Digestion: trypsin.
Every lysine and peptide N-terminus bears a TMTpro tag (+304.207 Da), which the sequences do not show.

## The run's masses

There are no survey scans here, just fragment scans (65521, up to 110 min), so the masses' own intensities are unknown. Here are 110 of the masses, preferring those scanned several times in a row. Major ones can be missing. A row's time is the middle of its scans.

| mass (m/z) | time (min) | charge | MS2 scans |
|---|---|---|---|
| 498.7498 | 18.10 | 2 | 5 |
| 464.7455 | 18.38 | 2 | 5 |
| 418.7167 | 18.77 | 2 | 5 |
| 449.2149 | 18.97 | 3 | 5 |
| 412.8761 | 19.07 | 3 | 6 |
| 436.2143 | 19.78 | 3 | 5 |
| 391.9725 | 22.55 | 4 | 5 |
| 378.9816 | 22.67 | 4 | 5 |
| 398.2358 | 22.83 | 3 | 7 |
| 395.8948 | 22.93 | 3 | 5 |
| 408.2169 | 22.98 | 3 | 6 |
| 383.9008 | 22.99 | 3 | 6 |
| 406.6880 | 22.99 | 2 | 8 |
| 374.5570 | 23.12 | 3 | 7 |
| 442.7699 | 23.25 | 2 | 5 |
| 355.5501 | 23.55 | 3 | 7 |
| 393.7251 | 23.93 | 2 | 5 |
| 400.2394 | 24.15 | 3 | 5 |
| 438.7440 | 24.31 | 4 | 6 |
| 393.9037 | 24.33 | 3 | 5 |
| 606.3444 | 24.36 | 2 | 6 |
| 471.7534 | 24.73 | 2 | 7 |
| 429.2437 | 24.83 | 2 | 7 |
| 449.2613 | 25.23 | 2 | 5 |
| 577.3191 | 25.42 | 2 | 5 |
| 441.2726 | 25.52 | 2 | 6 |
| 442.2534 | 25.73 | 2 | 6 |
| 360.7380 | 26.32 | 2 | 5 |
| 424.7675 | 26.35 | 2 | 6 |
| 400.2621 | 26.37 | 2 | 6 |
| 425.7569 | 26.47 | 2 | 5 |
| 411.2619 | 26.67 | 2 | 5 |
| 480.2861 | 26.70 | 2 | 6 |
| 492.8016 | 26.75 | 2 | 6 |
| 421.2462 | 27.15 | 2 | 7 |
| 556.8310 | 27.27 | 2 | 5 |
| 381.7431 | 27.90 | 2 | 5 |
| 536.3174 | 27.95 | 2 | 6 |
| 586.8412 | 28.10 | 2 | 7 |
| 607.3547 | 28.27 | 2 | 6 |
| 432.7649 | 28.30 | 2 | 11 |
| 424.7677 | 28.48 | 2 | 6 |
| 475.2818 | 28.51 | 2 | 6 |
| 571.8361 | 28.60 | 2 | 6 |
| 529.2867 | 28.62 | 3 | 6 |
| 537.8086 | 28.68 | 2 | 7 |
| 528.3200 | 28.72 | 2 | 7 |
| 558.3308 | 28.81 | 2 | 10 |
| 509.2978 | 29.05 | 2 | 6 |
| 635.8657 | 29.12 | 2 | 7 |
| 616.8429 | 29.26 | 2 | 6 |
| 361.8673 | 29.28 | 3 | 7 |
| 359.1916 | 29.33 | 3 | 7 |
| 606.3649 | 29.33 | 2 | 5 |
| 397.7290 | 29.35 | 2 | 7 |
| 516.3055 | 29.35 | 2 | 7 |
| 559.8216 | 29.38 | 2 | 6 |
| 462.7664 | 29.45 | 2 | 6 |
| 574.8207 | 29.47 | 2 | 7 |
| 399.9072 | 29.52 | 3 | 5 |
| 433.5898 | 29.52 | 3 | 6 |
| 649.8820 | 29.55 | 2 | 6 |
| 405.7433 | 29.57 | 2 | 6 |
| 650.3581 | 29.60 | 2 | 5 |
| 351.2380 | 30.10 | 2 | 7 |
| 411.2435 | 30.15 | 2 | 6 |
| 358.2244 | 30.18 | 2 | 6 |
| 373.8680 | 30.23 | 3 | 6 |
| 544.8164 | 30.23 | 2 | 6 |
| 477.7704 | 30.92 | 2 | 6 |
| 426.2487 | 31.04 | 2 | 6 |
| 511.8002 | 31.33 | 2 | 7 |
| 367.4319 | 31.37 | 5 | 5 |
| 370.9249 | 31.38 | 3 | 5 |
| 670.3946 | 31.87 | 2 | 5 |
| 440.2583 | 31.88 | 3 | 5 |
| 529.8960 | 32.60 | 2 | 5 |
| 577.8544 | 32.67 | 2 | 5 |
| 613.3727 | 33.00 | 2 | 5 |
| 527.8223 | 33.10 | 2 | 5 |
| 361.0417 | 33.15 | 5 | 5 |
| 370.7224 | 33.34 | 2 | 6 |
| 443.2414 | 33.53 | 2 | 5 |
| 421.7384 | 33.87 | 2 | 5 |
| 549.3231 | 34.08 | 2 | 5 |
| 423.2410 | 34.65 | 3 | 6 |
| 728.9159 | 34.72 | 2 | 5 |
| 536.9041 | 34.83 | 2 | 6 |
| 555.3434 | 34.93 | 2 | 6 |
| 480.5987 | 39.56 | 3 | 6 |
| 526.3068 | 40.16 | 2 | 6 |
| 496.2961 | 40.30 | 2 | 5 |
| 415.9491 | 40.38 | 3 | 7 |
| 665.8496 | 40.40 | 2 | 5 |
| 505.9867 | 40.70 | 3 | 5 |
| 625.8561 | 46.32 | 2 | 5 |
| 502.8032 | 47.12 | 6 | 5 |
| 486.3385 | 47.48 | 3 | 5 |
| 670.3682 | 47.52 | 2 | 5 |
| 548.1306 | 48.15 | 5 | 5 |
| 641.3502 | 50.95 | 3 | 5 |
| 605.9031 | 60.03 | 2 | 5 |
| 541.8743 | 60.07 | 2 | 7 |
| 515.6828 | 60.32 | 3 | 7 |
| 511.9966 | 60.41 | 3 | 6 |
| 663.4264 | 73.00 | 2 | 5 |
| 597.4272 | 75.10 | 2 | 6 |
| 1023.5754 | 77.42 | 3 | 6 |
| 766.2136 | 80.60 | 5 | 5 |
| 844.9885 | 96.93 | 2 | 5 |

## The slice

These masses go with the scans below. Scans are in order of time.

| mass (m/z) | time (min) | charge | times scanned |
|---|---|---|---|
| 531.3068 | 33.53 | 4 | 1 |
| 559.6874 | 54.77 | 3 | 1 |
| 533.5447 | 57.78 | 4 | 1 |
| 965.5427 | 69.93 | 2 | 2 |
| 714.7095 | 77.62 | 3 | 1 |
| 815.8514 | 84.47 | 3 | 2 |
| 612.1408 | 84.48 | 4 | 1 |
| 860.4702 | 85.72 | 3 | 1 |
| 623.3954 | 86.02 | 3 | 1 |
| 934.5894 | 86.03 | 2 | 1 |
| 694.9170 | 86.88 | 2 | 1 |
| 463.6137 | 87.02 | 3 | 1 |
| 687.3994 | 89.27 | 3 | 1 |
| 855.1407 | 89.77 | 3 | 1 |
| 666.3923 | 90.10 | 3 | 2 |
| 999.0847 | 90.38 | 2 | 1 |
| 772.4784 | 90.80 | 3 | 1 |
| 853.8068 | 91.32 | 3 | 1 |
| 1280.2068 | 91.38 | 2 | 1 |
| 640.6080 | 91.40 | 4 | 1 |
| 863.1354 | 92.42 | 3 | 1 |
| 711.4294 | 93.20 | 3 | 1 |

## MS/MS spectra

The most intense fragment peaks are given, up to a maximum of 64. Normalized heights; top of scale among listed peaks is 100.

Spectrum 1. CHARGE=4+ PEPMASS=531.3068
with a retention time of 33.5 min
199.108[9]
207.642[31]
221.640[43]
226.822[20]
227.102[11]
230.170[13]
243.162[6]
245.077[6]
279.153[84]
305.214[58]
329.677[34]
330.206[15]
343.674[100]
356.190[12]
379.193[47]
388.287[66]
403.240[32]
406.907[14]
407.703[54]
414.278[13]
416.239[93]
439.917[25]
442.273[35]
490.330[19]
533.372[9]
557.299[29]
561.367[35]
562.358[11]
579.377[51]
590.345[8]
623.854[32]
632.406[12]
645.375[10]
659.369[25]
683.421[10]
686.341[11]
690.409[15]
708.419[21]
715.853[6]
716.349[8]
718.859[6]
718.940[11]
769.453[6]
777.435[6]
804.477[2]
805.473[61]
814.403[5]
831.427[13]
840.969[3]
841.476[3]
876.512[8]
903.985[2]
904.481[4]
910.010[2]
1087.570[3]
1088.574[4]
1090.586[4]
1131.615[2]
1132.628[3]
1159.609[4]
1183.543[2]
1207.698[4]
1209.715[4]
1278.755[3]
Possible sequences: {"HDEAGKAPEKQ": "secure, 99%"}
Annotation:
343.674: b3^2
416.239: b6^3
279.153: b2^2
805.473: y4
305.214: intact tag
407.703: b5^2
579.377: y2
379.193: b4^2
221.640: b1^2
561.367: y2-H2O
442.273: b1
403.240: y4^2
623.854: b6^2
557.299: b2
659.369: b7^2
439.917: b7^3
708.419: y3
490.330: internal GK
690.409: y3-H2O
414.278: a1
632.406: internal AGKA
686.341: b3
718.940: y8^2
227.102: internal PE
683.421: y7^2
199.108: internal PE-CO
876.512: y5
245.077: internal DE
814.403: b5
841.476: y10^2 13C
840.969: y10^2

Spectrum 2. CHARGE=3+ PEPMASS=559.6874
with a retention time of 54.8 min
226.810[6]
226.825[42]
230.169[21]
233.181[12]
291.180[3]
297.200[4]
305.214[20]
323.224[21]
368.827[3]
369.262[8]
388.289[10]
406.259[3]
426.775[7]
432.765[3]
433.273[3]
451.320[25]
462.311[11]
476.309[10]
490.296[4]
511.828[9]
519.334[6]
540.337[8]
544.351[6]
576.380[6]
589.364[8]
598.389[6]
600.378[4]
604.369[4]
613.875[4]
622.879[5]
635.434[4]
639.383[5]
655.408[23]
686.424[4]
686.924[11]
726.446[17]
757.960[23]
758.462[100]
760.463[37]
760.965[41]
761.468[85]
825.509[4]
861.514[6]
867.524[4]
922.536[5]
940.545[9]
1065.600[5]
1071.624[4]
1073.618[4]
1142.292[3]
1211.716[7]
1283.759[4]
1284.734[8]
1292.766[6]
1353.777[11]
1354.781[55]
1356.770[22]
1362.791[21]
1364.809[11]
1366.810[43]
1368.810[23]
Possible sequences: {"KS[Formyl]VAGFK": "probable, 90%"}
Annotation:
451.320: y1
655.408: y3
305.214: intact tag
726.446: y4
476.309: b3^2
940.545: y6
511.828: b4^2
369.262: b1^2
540.337: b5^2
426.775: b2^2
598.389: y2
922.536: y6-H2O
613.875: b6^2
825.509: y5
291.180: y2-NH3^2

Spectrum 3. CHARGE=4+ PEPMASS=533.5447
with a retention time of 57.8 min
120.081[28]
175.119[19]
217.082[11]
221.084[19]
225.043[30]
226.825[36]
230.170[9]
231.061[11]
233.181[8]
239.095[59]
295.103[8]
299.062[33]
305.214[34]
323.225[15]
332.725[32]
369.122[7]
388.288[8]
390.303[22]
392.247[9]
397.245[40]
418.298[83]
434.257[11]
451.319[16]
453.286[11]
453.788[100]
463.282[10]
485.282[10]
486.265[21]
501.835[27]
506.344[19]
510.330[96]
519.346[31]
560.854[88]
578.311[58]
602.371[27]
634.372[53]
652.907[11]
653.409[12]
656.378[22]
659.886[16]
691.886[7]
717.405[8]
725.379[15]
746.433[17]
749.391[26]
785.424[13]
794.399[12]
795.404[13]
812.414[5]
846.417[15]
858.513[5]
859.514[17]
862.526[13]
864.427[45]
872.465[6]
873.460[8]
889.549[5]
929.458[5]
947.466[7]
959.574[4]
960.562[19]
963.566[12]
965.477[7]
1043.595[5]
Possible sequences: {"LTDDDM[Oxidation]TIIEGKR": "secure, 99%"}
Annotation:
453.788: y5^2
510.330: y6^2
560.854: y7^2
418.298: b1
634.372: b3
864.427: b5
397.245: y4^2
305.214: intact tag
332.725: y3^2
519.346: b2
390.303: a1
175.119: y1
659.886: y9-CH4SO^2
846.417: b5-H2O
231.061: internal DD
217.082: internal TD
947.466: b6-CH4SO
691.886: y9^2
889.549: y5-NH3

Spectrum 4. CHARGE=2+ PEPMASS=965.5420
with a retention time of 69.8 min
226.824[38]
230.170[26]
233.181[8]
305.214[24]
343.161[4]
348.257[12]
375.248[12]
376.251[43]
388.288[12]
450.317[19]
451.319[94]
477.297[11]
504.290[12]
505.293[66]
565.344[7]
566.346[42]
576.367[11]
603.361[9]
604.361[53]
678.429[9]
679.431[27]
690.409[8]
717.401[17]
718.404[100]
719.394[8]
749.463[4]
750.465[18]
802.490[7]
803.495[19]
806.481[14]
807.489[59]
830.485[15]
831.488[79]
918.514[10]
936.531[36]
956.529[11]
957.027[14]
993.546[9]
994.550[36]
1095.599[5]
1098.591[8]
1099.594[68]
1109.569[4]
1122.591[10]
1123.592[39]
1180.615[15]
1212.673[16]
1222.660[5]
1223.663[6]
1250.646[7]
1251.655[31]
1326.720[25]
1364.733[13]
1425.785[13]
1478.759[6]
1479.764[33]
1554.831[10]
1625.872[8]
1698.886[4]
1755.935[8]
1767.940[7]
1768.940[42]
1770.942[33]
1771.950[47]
Possible sequences: {"AEVNIYEGALDK": "secure, 99%"}
Annotation:
718.404: b4
451.319: y1
831.488: b5
1099.594: y7
505.293: b2
807.489: y5
604.361: b3
376.251: b1
566.346: y2
1123.592: b7
936.531: y6
994.550: b6
1479.764: b11
1251.655: b9
679.431: y3
1326.720: y9
305.214: intact tag
803.495: a5
750.465: y4
1212.673: y8
1180.615: b8
957.027: precursor-NH3^2
1364.733: b10
1425.785: y10
348.257: a1
477.297: a2
576.367: a3
956.529: precursor-H2O^2
918.514: y6-H2O
1554.831: y11
690.409: a4
1223.663: a9
1095.599: a7
343.161: internal EVN

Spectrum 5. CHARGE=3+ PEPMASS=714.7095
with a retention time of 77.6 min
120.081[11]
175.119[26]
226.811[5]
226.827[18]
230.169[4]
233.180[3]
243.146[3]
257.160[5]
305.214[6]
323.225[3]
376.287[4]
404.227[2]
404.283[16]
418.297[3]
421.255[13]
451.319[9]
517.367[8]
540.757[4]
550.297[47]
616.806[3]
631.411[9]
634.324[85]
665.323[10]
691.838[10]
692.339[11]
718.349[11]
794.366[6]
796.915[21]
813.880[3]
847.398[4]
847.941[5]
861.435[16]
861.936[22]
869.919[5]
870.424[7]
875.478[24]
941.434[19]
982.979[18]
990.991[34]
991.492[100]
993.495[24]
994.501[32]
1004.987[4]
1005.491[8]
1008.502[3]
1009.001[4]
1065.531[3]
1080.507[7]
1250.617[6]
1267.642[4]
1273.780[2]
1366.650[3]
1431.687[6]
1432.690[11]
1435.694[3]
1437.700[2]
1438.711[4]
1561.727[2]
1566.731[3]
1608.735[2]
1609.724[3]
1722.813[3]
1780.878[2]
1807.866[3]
Possible sequences: {"VLNEDGLRFEDEFVR": "secure, 99%"}
Annotation:
634.324: y10^2
550.297: y4
175.119: y1
875.478: b5
861.936: b12^2 13C
796.915: b11^2
941.434: y7
404.283: b1
861.435: b12^2
421.255: y3
120.081: immonium F
692.339: y11^2 13C
665.323: y5
691.838: y11^2
631.411: b3
517.367: b2
1080.507: y8-NH3
870.424: y14^2 13C
1250.617: y10-NH3
794.366: y6
305.214: intact tag
869.919: y14^2
257.160: y2-NH3
376.287: a1
1267.642: y10
540.757: y8-NH3^2
1608.735: y13-NH3
404.227: y3-NH3

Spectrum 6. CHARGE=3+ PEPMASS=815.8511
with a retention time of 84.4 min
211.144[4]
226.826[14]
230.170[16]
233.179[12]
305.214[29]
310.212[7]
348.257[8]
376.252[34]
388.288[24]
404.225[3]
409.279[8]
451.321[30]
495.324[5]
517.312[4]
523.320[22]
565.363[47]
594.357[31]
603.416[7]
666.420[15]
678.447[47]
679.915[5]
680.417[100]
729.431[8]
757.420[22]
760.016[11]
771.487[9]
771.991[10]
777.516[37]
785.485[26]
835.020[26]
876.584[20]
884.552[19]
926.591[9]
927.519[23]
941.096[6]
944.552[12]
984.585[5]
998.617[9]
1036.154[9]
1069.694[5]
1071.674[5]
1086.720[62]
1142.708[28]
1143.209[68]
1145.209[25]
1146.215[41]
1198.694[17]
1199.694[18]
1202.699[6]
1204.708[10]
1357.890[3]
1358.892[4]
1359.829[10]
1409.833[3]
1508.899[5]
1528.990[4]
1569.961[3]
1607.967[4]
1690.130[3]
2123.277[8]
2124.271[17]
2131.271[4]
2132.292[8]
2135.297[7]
Possible sequences: {"AFAYGLKPIVVINK": "secure, 99%"}
Annotation:
680.417: b7^2
1086.720: y7
678.447: y3
565.363: y2
777.516: y4
376.252: b1
594.357: b3
451.321: y1
305.214: intact tag
785.485: b9^2
835.020: b10^2
927.519: b6
757.420: b4
523.320: b2
876.584: y5
884.552: b11^2
760.016: y8^2
1359.829: b7
926.591: y11^2
348.257: a1
409.279: internal PIVV
603.416: internal GLK
310.212: internal PIV
941.096: b12^2
1069.694: y7-NH3
495.324: a2
211.144: internal PI
1569.961: b9

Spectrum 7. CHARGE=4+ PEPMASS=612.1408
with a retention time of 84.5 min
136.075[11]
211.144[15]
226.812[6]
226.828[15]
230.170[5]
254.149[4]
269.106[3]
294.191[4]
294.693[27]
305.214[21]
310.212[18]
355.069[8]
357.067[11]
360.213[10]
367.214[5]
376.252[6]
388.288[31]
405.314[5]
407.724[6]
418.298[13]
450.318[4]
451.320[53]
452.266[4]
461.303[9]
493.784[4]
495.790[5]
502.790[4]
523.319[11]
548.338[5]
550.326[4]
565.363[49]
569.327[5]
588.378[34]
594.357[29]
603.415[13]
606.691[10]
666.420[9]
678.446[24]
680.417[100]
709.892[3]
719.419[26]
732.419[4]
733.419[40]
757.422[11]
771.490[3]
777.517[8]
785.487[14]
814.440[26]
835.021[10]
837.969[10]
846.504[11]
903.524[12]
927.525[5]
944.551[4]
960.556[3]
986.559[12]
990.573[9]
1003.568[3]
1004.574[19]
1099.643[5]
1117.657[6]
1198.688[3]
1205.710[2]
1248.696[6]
Same neutral mass as scan 6, in a different charge state and at about the same time. Shared peaks include scan 6's b6, b7^2, b9^2, b10^2, y1, y2, y3 and y4.
Possible sequences: {"AFAYGLKPIVVINK": "secure, 99%"}
Annotation:
680.417: b7^2
451.320: y1
565.363: y2
594.357: b3
814.440: b5
678.446: y3
305.214: intact tag
310.212: internal PIV
211.144: internal PI
785.487: b9^2
603.415: internal GLK
523.319: b2
136.075: immonium Y
757.422: b4
835.021: b10^2
777.517: y4
376.252: b1
927.525: b6
548.338: y2-NH3
Probably mixed in: LWEIGTIMHK (3+, m/z 612.69): y2 588.378, y3 719.419, b3 733.419, b4 846.504, b5 903.524, y6 990.573, b6 1004.574, b7 1117.657, b8 1248.696

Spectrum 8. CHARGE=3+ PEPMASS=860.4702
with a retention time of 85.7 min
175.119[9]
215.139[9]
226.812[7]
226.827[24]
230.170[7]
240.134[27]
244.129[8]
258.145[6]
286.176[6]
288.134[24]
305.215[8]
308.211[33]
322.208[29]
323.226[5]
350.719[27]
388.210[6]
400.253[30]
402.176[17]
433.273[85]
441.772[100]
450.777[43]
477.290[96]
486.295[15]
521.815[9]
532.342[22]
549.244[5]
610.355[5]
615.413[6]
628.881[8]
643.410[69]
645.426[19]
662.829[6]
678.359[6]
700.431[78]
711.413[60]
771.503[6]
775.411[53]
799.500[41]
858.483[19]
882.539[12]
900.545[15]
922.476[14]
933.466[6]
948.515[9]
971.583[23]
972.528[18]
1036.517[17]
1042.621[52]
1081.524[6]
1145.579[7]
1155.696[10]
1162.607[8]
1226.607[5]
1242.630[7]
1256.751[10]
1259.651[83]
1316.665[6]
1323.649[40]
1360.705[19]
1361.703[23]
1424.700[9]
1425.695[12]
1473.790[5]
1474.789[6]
Possible sequences: {"QPIGVTAAITPW[Trp->Kynurenin]NFPAAM[Oxidation]ITR": "probable, 90%"}
Annotation:
433.273: b1
1259.651: y11-CH4SO
700.431: b4
643.410: b3
711.413: y7-CH4SO
775.411: y7
1042.621: b8
799.500: b5
1323.649: y11
240.134: internal PAA
1361.703: y12-CH4SO 13C
971.583: b7
858.483: y8-CH4SO
1360.705: y12-CH4SO
972.528: y9-CH4SO
1036.517: y9
402.176: internal PW[Trp->Kynurenin]N
900.545: b6
922.476: y8
882.539: b6-H2O
1425.695: y12 13C
1155.696: b9
1256.751: b10
175.119: y1
1424.700: y12
1162.607: y10-CH4SO
305.215: intact tag
244.129: internal TAA
258.145: internal GVT
1474.789: y13-CH4SO 13C
615.413: a3
771.503: a5
286.176: internal AIT
678.359: y6
388.210: y7^2
1473.790: y13-CH4SO
1226.607: y10
549.244: internal PW[Trp->Kynurenin]NF

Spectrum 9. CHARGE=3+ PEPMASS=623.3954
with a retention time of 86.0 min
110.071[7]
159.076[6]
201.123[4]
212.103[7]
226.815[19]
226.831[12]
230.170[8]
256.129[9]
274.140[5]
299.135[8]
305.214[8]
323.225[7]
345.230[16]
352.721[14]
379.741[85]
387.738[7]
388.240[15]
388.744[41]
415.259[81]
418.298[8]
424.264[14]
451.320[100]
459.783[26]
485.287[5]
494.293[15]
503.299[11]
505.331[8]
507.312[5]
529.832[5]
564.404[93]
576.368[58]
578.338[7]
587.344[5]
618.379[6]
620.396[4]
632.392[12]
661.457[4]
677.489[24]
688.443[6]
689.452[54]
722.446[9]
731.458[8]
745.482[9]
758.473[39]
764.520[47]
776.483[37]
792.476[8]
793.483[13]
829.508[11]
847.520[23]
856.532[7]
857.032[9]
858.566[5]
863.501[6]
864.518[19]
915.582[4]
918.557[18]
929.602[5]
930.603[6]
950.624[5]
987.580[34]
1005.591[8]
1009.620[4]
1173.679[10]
Possible sequences: {"ISAISAASVSLLK": "secure, 99%"}
Annotation:
451.320: y1
564.404: y2
576.368: b3
689.452: b4
764.520: y4
758.473: b5-H2O
776.483: b5
987.580: b8-H2O
677.489: y3
847.520: b6
918.557: b7
829.508: b6-H2O
1173.679: b10-H2O
256.129: internal SVS-H2O
505.331: b2
418.298: b1
305.214: intact tag
1005.591: b8
159.076: internal SA
950.624: y6
274.140: internal SVS
661.457: a4
201.123: internal IS

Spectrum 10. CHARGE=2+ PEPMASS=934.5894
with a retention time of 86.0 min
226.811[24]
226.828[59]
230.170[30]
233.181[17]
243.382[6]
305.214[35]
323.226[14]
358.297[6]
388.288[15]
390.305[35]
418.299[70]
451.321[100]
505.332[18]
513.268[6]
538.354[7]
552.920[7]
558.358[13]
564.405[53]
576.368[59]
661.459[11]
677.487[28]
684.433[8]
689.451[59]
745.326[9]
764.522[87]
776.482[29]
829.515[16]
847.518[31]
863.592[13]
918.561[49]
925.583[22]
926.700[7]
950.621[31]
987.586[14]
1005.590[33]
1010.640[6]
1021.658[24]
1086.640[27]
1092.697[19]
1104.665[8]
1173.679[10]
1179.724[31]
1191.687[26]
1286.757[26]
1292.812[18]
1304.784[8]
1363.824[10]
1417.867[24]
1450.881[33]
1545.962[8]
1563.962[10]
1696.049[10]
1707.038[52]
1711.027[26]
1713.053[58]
Same neutral mass as scan 9, in a different charge state and at about the same time. The peaks in common include scan 9's b6, b7, b8, y1, y2, y3, y4 and y6.
Possible sequences: {"ISAISAASVSLLK": "secure, 99%"}
Annotation:
451.321: y1
764.522: y4
418.299: b1
576.368: b3
689.451: b4
564.405: y2
918.561: b7
390.305: a1
305.214: intact tag
1450.881: y12
1005.590: b8
950.621: y6
847.518: b6
1179.724: y9
776.482: b5
677.487: y3
1086.640: b9-H2O
1191.687: b10
1286.757: b11-H2O
1021.658: y7
1417.867: b12
925.583: precursor-H2O^2
1092.697: y8
1292.812: y10
505.332: b2
829.515: b6-H2O
987.586: b8-H2O
558.358: b3-H2O
863.592: y5
661.459: a4
1173.679: b10-H2O
1304.784: b11
1104.665: b9

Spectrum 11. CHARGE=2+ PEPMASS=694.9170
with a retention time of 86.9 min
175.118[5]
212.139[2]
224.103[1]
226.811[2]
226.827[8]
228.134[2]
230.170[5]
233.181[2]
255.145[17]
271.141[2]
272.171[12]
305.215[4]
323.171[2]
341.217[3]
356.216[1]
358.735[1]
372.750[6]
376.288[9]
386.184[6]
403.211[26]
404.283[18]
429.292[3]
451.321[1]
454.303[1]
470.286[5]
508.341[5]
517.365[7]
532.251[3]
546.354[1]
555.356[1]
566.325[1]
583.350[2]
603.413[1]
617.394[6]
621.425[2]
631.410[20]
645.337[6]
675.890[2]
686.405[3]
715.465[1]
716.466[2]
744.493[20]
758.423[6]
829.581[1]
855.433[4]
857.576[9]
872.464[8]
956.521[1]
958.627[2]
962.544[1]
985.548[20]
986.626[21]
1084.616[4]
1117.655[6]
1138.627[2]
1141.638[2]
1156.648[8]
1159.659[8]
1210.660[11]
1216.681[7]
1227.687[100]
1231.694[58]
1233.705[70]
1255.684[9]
Possible sequences: {"VLNLLEMPR": "secure, 99%"}
Annotation:
403.211: y3
986.626: b6
631.410: b3
744.493: b4
985.548: y8
404.283: b1
255.145: y2-NH3
272.171: y2
857.576: b5
376.288: a1
872.464: y7
517.365: b2
386.184: y3-NH3
1117.655: b7
645.337: y5
758.423: y6
175.118: y1
305.215: intact tag
855.433: y7-NH3
341.217: internal LNL
532.251: y4
686.405: precursor-NH3^2
323.171: y5^2
958.627: a6
603.413: a3
454.303: internal LNLL
356.216: internal LLE
829.581: a5

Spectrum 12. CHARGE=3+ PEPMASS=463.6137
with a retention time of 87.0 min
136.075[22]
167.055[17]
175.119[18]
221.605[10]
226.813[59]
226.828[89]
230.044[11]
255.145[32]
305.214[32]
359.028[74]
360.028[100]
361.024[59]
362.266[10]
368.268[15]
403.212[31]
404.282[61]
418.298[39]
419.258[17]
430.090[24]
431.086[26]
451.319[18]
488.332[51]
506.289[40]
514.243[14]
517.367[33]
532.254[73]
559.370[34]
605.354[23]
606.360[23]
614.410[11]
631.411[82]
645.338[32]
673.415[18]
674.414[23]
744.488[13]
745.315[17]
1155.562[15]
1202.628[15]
Same neutral mass as scan 11, at another charge and at about the same time. The peaks in common include that scan's b1, b2, b3, b4, y1, y3, y4 and y5.
Possible sequences: {"VLNLLEMPR": "secure, 99%"}
Annotation:
631.411: b3
532.254: y4
404.282: b1
517.367: b2
305.214: intact tag
255.145: y2-NH3
645.338: y5
403.212: y3
175.119: y1
514.243: y4-H2O
744.488: b4

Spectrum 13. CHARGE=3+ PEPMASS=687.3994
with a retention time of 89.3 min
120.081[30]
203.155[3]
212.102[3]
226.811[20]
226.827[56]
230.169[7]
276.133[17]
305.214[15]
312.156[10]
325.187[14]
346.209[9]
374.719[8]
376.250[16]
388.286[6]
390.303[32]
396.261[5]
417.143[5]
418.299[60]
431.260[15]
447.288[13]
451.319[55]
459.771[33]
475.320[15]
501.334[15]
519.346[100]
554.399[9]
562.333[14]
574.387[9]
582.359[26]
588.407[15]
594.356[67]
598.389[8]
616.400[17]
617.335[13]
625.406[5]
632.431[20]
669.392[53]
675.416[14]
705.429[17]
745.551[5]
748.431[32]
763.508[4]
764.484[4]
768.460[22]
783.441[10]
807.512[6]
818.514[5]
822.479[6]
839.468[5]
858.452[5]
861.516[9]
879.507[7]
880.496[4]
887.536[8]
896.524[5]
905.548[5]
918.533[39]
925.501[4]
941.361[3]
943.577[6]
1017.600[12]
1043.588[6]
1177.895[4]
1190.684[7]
Possible sequences: {"AAFPGLGVFQVSMK": "secure, 99%"}
Annotation:
594.356: b3
451.319: y1
669.392: y3
918.533: b7
748.431: b5
120.081: immonium F
582.359: y2
768.460: y4
376.250: b1
305.214: intact tag
325.187: internal PGLG
447.288: b2
1017.600: b8
861.516: b6
1043.588: y6
896.524: y5

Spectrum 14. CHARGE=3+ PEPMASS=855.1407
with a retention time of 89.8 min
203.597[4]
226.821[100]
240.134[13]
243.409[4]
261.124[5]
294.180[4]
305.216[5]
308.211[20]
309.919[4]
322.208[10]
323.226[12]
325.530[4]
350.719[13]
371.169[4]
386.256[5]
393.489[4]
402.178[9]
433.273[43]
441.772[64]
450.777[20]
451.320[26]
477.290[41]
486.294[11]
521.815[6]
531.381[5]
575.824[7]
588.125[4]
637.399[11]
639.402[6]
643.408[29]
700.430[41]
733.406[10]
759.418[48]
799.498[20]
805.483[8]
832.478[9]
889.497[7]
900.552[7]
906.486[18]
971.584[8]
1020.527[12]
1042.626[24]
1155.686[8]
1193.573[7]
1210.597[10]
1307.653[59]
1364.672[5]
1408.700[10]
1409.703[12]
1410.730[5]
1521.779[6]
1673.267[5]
Against scan 8, the neutral mass is about 15.99 Da lighter. The peaks in common include that scan's b1, b3, b4, b5, b6, b7 and b8. Moved by the same mass: scan 8's y7 to 759.418, y8 to 906.486, y9 to 1020.527, y10 to 1210.597, y11 to 1307.653.
Possible sequences: {"QPIGVTAAITPW[Trp->Kynurenin]NFPAAMITR": "probable, 90%"}
Annotation:
1307.653: y11
759.418: y7
433.273: b1
700.430: b4
643.408: b3
1042.626: b8
799.498: b5
906.486: y8
240.134: internal PAA
1020.527: y9
1409.703: y12 13C
1408.700: y12
1210.597: y10
402.178: internal PW[Trp->Kynurenin]N
971.584: b7
1193.573: y10-NH3
900.552: b6
1521.779: y13
305.216: intact tag

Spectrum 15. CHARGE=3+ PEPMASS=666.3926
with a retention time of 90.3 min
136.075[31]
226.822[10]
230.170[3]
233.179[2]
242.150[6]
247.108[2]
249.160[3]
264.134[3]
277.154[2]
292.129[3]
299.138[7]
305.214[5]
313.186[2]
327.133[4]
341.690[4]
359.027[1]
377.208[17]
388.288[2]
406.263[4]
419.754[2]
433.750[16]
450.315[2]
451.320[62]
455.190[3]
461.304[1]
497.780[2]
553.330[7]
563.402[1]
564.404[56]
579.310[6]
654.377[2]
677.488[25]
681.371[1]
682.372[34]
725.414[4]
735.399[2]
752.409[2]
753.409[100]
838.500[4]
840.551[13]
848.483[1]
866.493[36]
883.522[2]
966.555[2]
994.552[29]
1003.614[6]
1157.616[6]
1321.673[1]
Possible sequences: {"TFEAIQYYLLK": "secure, 99%"}
Annotation:
753.409: b4
451.320: y1
564.404: y2
866.493: b5
682.372: b3
136.075: immonium Y
994.552: b6
677.488: y3
840.551: y4
299.138: internal YY-CO
553.330: b2
242.150: internal IQ
1157.616: b7
1003.614: y5
305.214: intact tag
327.133: internal YY
725.414: a4
406.263: b1
838.500: a5
264.134: internal QY-CO
292.129: internal QY
249.160: internal YL-CO
455.190: internal QYY
966.555: a6
654.377: a3
277.154: internal YL
735.399: b4-H2O
313.186: internal AIQ
848.483: b5-H2O

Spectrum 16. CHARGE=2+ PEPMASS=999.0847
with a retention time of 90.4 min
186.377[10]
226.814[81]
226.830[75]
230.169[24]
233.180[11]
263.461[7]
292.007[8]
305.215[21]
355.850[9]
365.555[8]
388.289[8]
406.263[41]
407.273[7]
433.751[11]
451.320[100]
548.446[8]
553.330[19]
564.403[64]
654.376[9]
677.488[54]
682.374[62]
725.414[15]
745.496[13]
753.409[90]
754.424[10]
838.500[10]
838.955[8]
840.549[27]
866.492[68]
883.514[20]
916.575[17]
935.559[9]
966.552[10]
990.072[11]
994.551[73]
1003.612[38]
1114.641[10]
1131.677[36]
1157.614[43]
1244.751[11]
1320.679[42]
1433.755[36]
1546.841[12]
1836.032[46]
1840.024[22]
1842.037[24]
The same neutral mass as scan 15, at another charge and at about the same time. Recurring here: that scan's b5, b6, b7, y1, y2, y3, y4 and y5.
Possible sequences: {"TFEAIQYYLLK": "secure, 99%"}
Annotation:
451.320: y1
753.409: b4
994.551: b6
866.492: b5
564.403: y2
682.374: b3
677.488: y3
1157.614: b7
1320.679: b8
406.263: b1
1003.612: y5
1131.677: y6
1433.755: b9
840.549: y4
305.215: intact tag
553.330: b2
725.414: a4
1546.841: b10
990.072: precursor-H2O^2
1244.751: y7
966.552: a6
1114.641: y6-NH3
838.500: a5
654.376: a3

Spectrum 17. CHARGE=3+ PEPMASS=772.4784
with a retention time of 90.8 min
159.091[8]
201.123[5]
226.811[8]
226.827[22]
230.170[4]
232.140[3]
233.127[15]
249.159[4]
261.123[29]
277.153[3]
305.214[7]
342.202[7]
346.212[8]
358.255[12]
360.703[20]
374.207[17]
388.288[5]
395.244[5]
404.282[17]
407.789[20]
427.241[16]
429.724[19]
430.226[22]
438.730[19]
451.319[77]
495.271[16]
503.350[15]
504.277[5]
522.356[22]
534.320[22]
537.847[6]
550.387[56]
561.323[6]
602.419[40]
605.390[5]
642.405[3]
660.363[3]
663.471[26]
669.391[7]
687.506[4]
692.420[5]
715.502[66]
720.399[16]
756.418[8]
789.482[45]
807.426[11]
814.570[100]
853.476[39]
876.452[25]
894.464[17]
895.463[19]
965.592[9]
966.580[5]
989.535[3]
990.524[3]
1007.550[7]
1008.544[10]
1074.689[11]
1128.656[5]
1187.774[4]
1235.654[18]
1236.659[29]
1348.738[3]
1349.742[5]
Possible sequences: {"VVVIVPYIYSSQLVK": "secure, 99%"}
Annotation:
814.570: b5
451.319: y1
715.502: b4
550.387: y2
602.419: b3
663.471: y3
404.282: b1
374.207: internal PYI
503.350: b2
1074.689: b7
965.592: y6
305.214: intact tag
1128.656: y7
1187.774: b8
687.506: a4
Probably mixed in: TGAWSSLLDIIPSM[Oxidation]AK (3+, m/z 772.10): y2 522.356, b3 534.320, y3 669.391, b4 720.399, y4 756.418, b5 807.426, y5 853.476, b6 894.464, b7 1007.550, b9 1235.654, b10 1348.738

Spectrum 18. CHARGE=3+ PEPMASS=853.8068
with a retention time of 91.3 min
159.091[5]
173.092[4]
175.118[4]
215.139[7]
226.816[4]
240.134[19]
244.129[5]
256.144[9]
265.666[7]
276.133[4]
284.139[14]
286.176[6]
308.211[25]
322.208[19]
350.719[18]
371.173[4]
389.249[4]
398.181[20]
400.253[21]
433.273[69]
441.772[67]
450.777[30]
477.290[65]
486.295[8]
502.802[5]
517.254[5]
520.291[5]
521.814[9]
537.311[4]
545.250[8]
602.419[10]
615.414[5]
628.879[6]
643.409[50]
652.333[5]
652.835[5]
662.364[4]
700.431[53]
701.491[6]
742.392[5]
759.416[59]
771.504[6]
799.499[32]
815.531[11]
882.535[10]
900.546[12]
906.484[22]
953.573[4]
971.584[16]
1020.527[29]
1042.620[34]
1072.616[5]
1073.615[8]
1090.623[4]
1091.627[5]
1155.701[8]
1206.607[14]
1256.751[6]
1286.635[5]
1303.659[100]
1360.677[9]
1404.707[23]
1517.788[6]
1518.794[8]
Against scan 14, the neutral mass is about 4.00 Da lighter. The peaks in common include that scan's b4, b5, b6, b7, b8, y7, y8 and y9. Shifted by that mass: scan 14's y10 to 1206.607, y11 to 1303.659, y12 to 1404.707, y13 to 1517.788.
Possible sequences: {"QPIGVTAAITPWNFPAAMITR": "secure, 99%"}
Annotation:
1303.659: y11
433.273: b1
759.416: y7
700.431: b4
643.409: b3
1042.620: b8
799.499: b5
1020.527: y9
1404.707: y12
906.484: y8
398.181: internal PWN
240.134: internal PAA
971.584: b7
1206.607: y10
284.139: internal PW
900.546: b6
882.535: b6-H2O
256.144: internal PW-CO
1155.701: b9
1518.794: y13 13C
545.250: internal PWNF
215.139: internal IT
1517.788: y13
1256.751: b10
286.176: internal AIT
771.504: a5
244.129: internal TAA
1286.635: y11-NH3
652.835: y11^2 13C
652.333: y11^2
615.414: a3
159.091: immonium W
520.291: y4
742.392: y7-NH3
371.173: internal PAAM
173.092: internal TA
662.364: y6
953.573: b7-H2O
389.249: y3
175.118: y1

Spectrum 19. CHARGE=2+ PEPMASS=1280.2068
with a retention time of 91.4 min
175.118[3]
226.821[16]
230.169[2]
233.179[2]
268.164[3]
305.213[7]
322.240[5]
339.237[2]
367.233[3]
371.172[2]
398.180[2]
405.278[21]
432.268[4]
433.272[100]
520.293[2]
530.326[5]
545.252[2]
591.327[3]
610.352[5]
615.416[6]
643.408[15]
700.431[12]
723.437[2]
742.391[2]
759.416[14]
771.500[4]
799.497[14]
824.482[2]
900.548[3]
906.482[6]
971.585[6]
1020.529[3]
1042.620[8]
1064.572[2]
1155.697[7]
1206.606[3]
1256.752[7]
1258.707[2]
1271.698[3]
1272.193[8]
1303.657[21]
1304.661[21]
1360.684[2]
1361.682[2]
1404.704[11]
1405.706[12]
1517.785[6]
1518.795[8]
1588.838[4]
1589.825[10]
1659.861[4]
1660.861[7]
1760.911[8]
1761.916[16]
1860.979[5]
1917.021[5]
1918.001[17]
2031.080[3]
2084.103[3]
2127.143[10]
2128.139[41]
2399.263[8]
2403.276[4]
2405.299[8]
Same neutral mass as scan 18, at another charge and at about the same time. The peaks in common include that scan's y4, y7, y8, y9, y10, y11, y12 and y13.
Possible sequences: {"QPIGVTAAITPWNFPAAMITR": "secure, 99%"}
Annotation:
433.272: b1
1303.657: y11
1304.661: y11 13C
405.278: a1
1761.916: y16 13C
643.408: b3
759.416: y7
799.497: b5
1405.706: y12 13C
700.431: b4
1404.704: y12
2127.143: y20
1042.620: b8
1272.193: precursor-NH3^2 13C
1518.795: y13 13C
1760.911: y16
1155.697: b9
1256.752: b10
305.213: intact tag
1660.861: y15 13C
971.585: b7
615.416: a3
1517.785: y13
906.482: y8
530.326: b2
1917.021: y18
771.500: a5
1588.838: y14
1659.861: y15
900.548: b6
1020.529: y9
175.118: y1
268.164: internal PIG
1271.698: precursor-NH3^2
367.233: internal PIGV
591.327: y5
1206.606: y10
742.391: y7-NH3
398.180: internal PWN
371.172: internal PAAM
520.293: y4
545.252: internal PWNF

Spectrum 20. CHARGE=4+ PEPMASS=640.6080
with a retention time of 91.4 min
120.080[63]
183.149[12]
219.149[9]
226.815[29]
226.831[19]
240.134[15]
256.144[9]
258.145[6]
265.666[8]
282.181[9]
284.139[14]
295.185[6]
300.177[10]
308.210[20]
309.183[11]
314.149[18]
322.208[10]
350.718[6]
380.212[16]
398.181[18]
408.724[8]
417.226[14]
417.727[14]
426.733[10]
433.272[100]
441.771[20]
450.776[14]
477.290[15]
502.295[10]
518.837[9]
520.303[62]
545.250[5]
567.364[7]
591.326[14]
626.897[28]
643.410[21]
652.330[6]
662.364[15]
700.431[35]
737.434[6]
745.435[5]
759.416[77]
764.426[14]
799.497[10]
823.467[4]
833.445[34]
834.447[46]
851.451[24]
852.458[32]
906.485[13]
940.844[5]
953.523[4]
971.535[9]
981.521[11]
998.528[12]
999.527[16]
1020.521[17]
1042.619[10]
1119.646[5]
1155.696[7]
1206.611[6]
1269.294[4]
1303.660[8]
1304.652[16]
The same neutral mass as scan 19, at another charge and at about the same time. Recurring here: that scan's b8, b9, y5, y7, y8, y9, y10 and y11.
Possible sequences: {"QPIGVTAAITPWNFPAAMITR": "secure, 99%"}
Annotation:
433.272: b1
759.416: y7
120.080: immonium F
700.431: b4
643.410: b3
398.181: internal PWN
1020.521: y9
380.212: y7^2
240.134: internal PAA
662.364: y6
591.326: y5
906.485: y8
799.497: b5
1042.619: b8
1303.660: y11
1155.696: b9
1206.611: y10
652.330: y11^2
258.145: internal GVT
545.250: internal PWNF

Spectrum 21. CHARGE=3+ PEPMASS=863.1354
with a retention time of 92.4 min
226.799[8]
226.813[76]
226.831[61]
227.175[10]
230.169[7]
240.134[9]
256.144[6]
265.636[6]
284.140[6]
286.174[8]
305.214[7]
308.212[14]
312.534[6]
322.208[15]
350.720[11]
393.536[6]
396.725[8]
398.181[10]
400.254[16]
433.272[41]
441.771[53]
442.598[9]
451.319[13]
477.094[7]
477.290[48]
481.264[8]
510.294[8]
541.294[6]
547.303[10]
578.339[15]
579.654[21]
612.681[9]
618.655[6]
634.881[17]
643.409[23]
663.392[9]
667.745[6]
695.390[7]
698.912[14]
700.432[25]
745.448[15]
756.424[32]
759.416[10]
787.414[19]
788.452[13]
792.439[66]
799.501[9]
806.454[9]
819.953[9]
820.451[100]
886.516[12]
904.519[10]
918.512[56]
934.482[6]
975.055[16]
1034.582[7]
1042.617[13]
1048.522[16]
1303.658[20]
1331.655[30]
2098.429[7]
Possible sequences: {"QPIGVTAAITPWNFPAAMIT[Formyl]R": "outside chance, 35%"}
Annotation:
433.272: b1
1331.655: y11
700.432: b4
643.409: b3
787.414: y7
1048.522: y9
1042.617: b8
799.501: b5
305.214: intact tag
934.482: y8

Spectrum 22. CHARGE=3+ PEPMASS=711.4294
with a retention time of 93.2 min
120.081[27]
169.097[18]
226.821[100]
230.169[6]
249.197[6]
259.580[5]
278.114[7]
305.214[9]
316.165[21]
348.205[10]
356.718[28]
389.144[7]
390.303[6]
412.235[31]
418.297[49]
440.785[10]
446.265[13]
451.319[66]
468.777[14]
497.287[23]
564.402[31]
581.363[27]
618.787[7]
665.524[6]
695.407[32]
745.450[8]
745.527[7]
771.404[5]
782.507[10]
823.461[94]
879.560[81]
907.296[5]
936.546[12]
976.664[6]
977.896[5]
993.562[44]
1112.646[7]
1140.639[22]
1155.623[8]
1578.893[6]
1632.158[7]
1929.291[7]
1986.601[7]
Possible sequences: {"IYNQIGFLPAFLK": "secure, 99%"}
Annotation:
823.461: b4
879.560: y5
451.319: y1
418.297: b1
993.562: b6
695.407: b3
564.402: y2
120.081: immonium F
581.363: b2
1140.639: b7
316.165: internal PAF
169.097: internal PA
936.546: b5
782.507: y4
305.214: intact tag
1112.646: a7
278.114: internal YN
390.303: a1

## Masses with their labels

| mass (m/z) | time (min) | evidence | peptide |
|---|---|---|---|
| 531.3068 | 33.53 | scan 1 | HDEAGKAPEKQ |
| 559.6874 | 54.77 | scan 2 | KS[Formyl]VAGFK |
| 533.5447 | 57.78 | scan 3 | LTDDDM[Oxidation]TIIEGKR |
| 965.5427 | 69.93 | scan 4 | AEVNIYEGALDK |
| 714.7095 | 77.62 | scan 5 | VLNEDGLRFEDEFVR |
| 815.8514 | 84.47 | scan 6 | AFAYGLKPIVVINK |
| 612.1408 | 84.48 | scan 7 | AFAYGLKPIVVINK |
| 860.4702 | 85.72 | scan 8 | QPIGVTAAITPW[Trp->Kynurenin]NFPAAM[Oxidation]ITR |
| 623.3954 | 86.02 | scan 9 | ISAISAASVSLLK |
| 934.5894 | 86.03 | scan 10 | ISAISAASVSLLK |
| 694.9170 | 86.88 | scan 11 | VLNLLEMPR |
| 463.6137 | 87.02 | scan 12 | VLNLLEMPR |
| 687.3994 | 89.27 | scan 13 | AAFPGLGVFQVSMK |
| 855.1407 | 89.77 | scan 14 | QPIGVTAAITPW[Trp->Kynurenin]NFPAAMITR |
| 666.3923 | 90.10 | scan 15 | TFEAIQYYLLK |
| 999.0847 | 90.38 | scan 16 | TFEAIQYYLLK |
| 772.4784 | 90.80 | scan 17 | VVVIVPYIYSSQLVK |
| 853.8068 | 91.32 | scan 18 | QPIGVTAAITPWNFPAAMITR |
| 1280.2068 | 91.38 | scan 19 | QPIGVTAAITPWNFPAAMITR |
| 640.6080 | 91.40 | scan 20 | QPIGVTAAITPWNFPAAMITR |
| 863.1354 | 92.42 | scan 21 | QPIGVTAAITPWNFPAAMIT[Formyl]R (only a guess) |
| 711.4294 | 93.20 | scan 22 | IYNQIGFLPAFLK |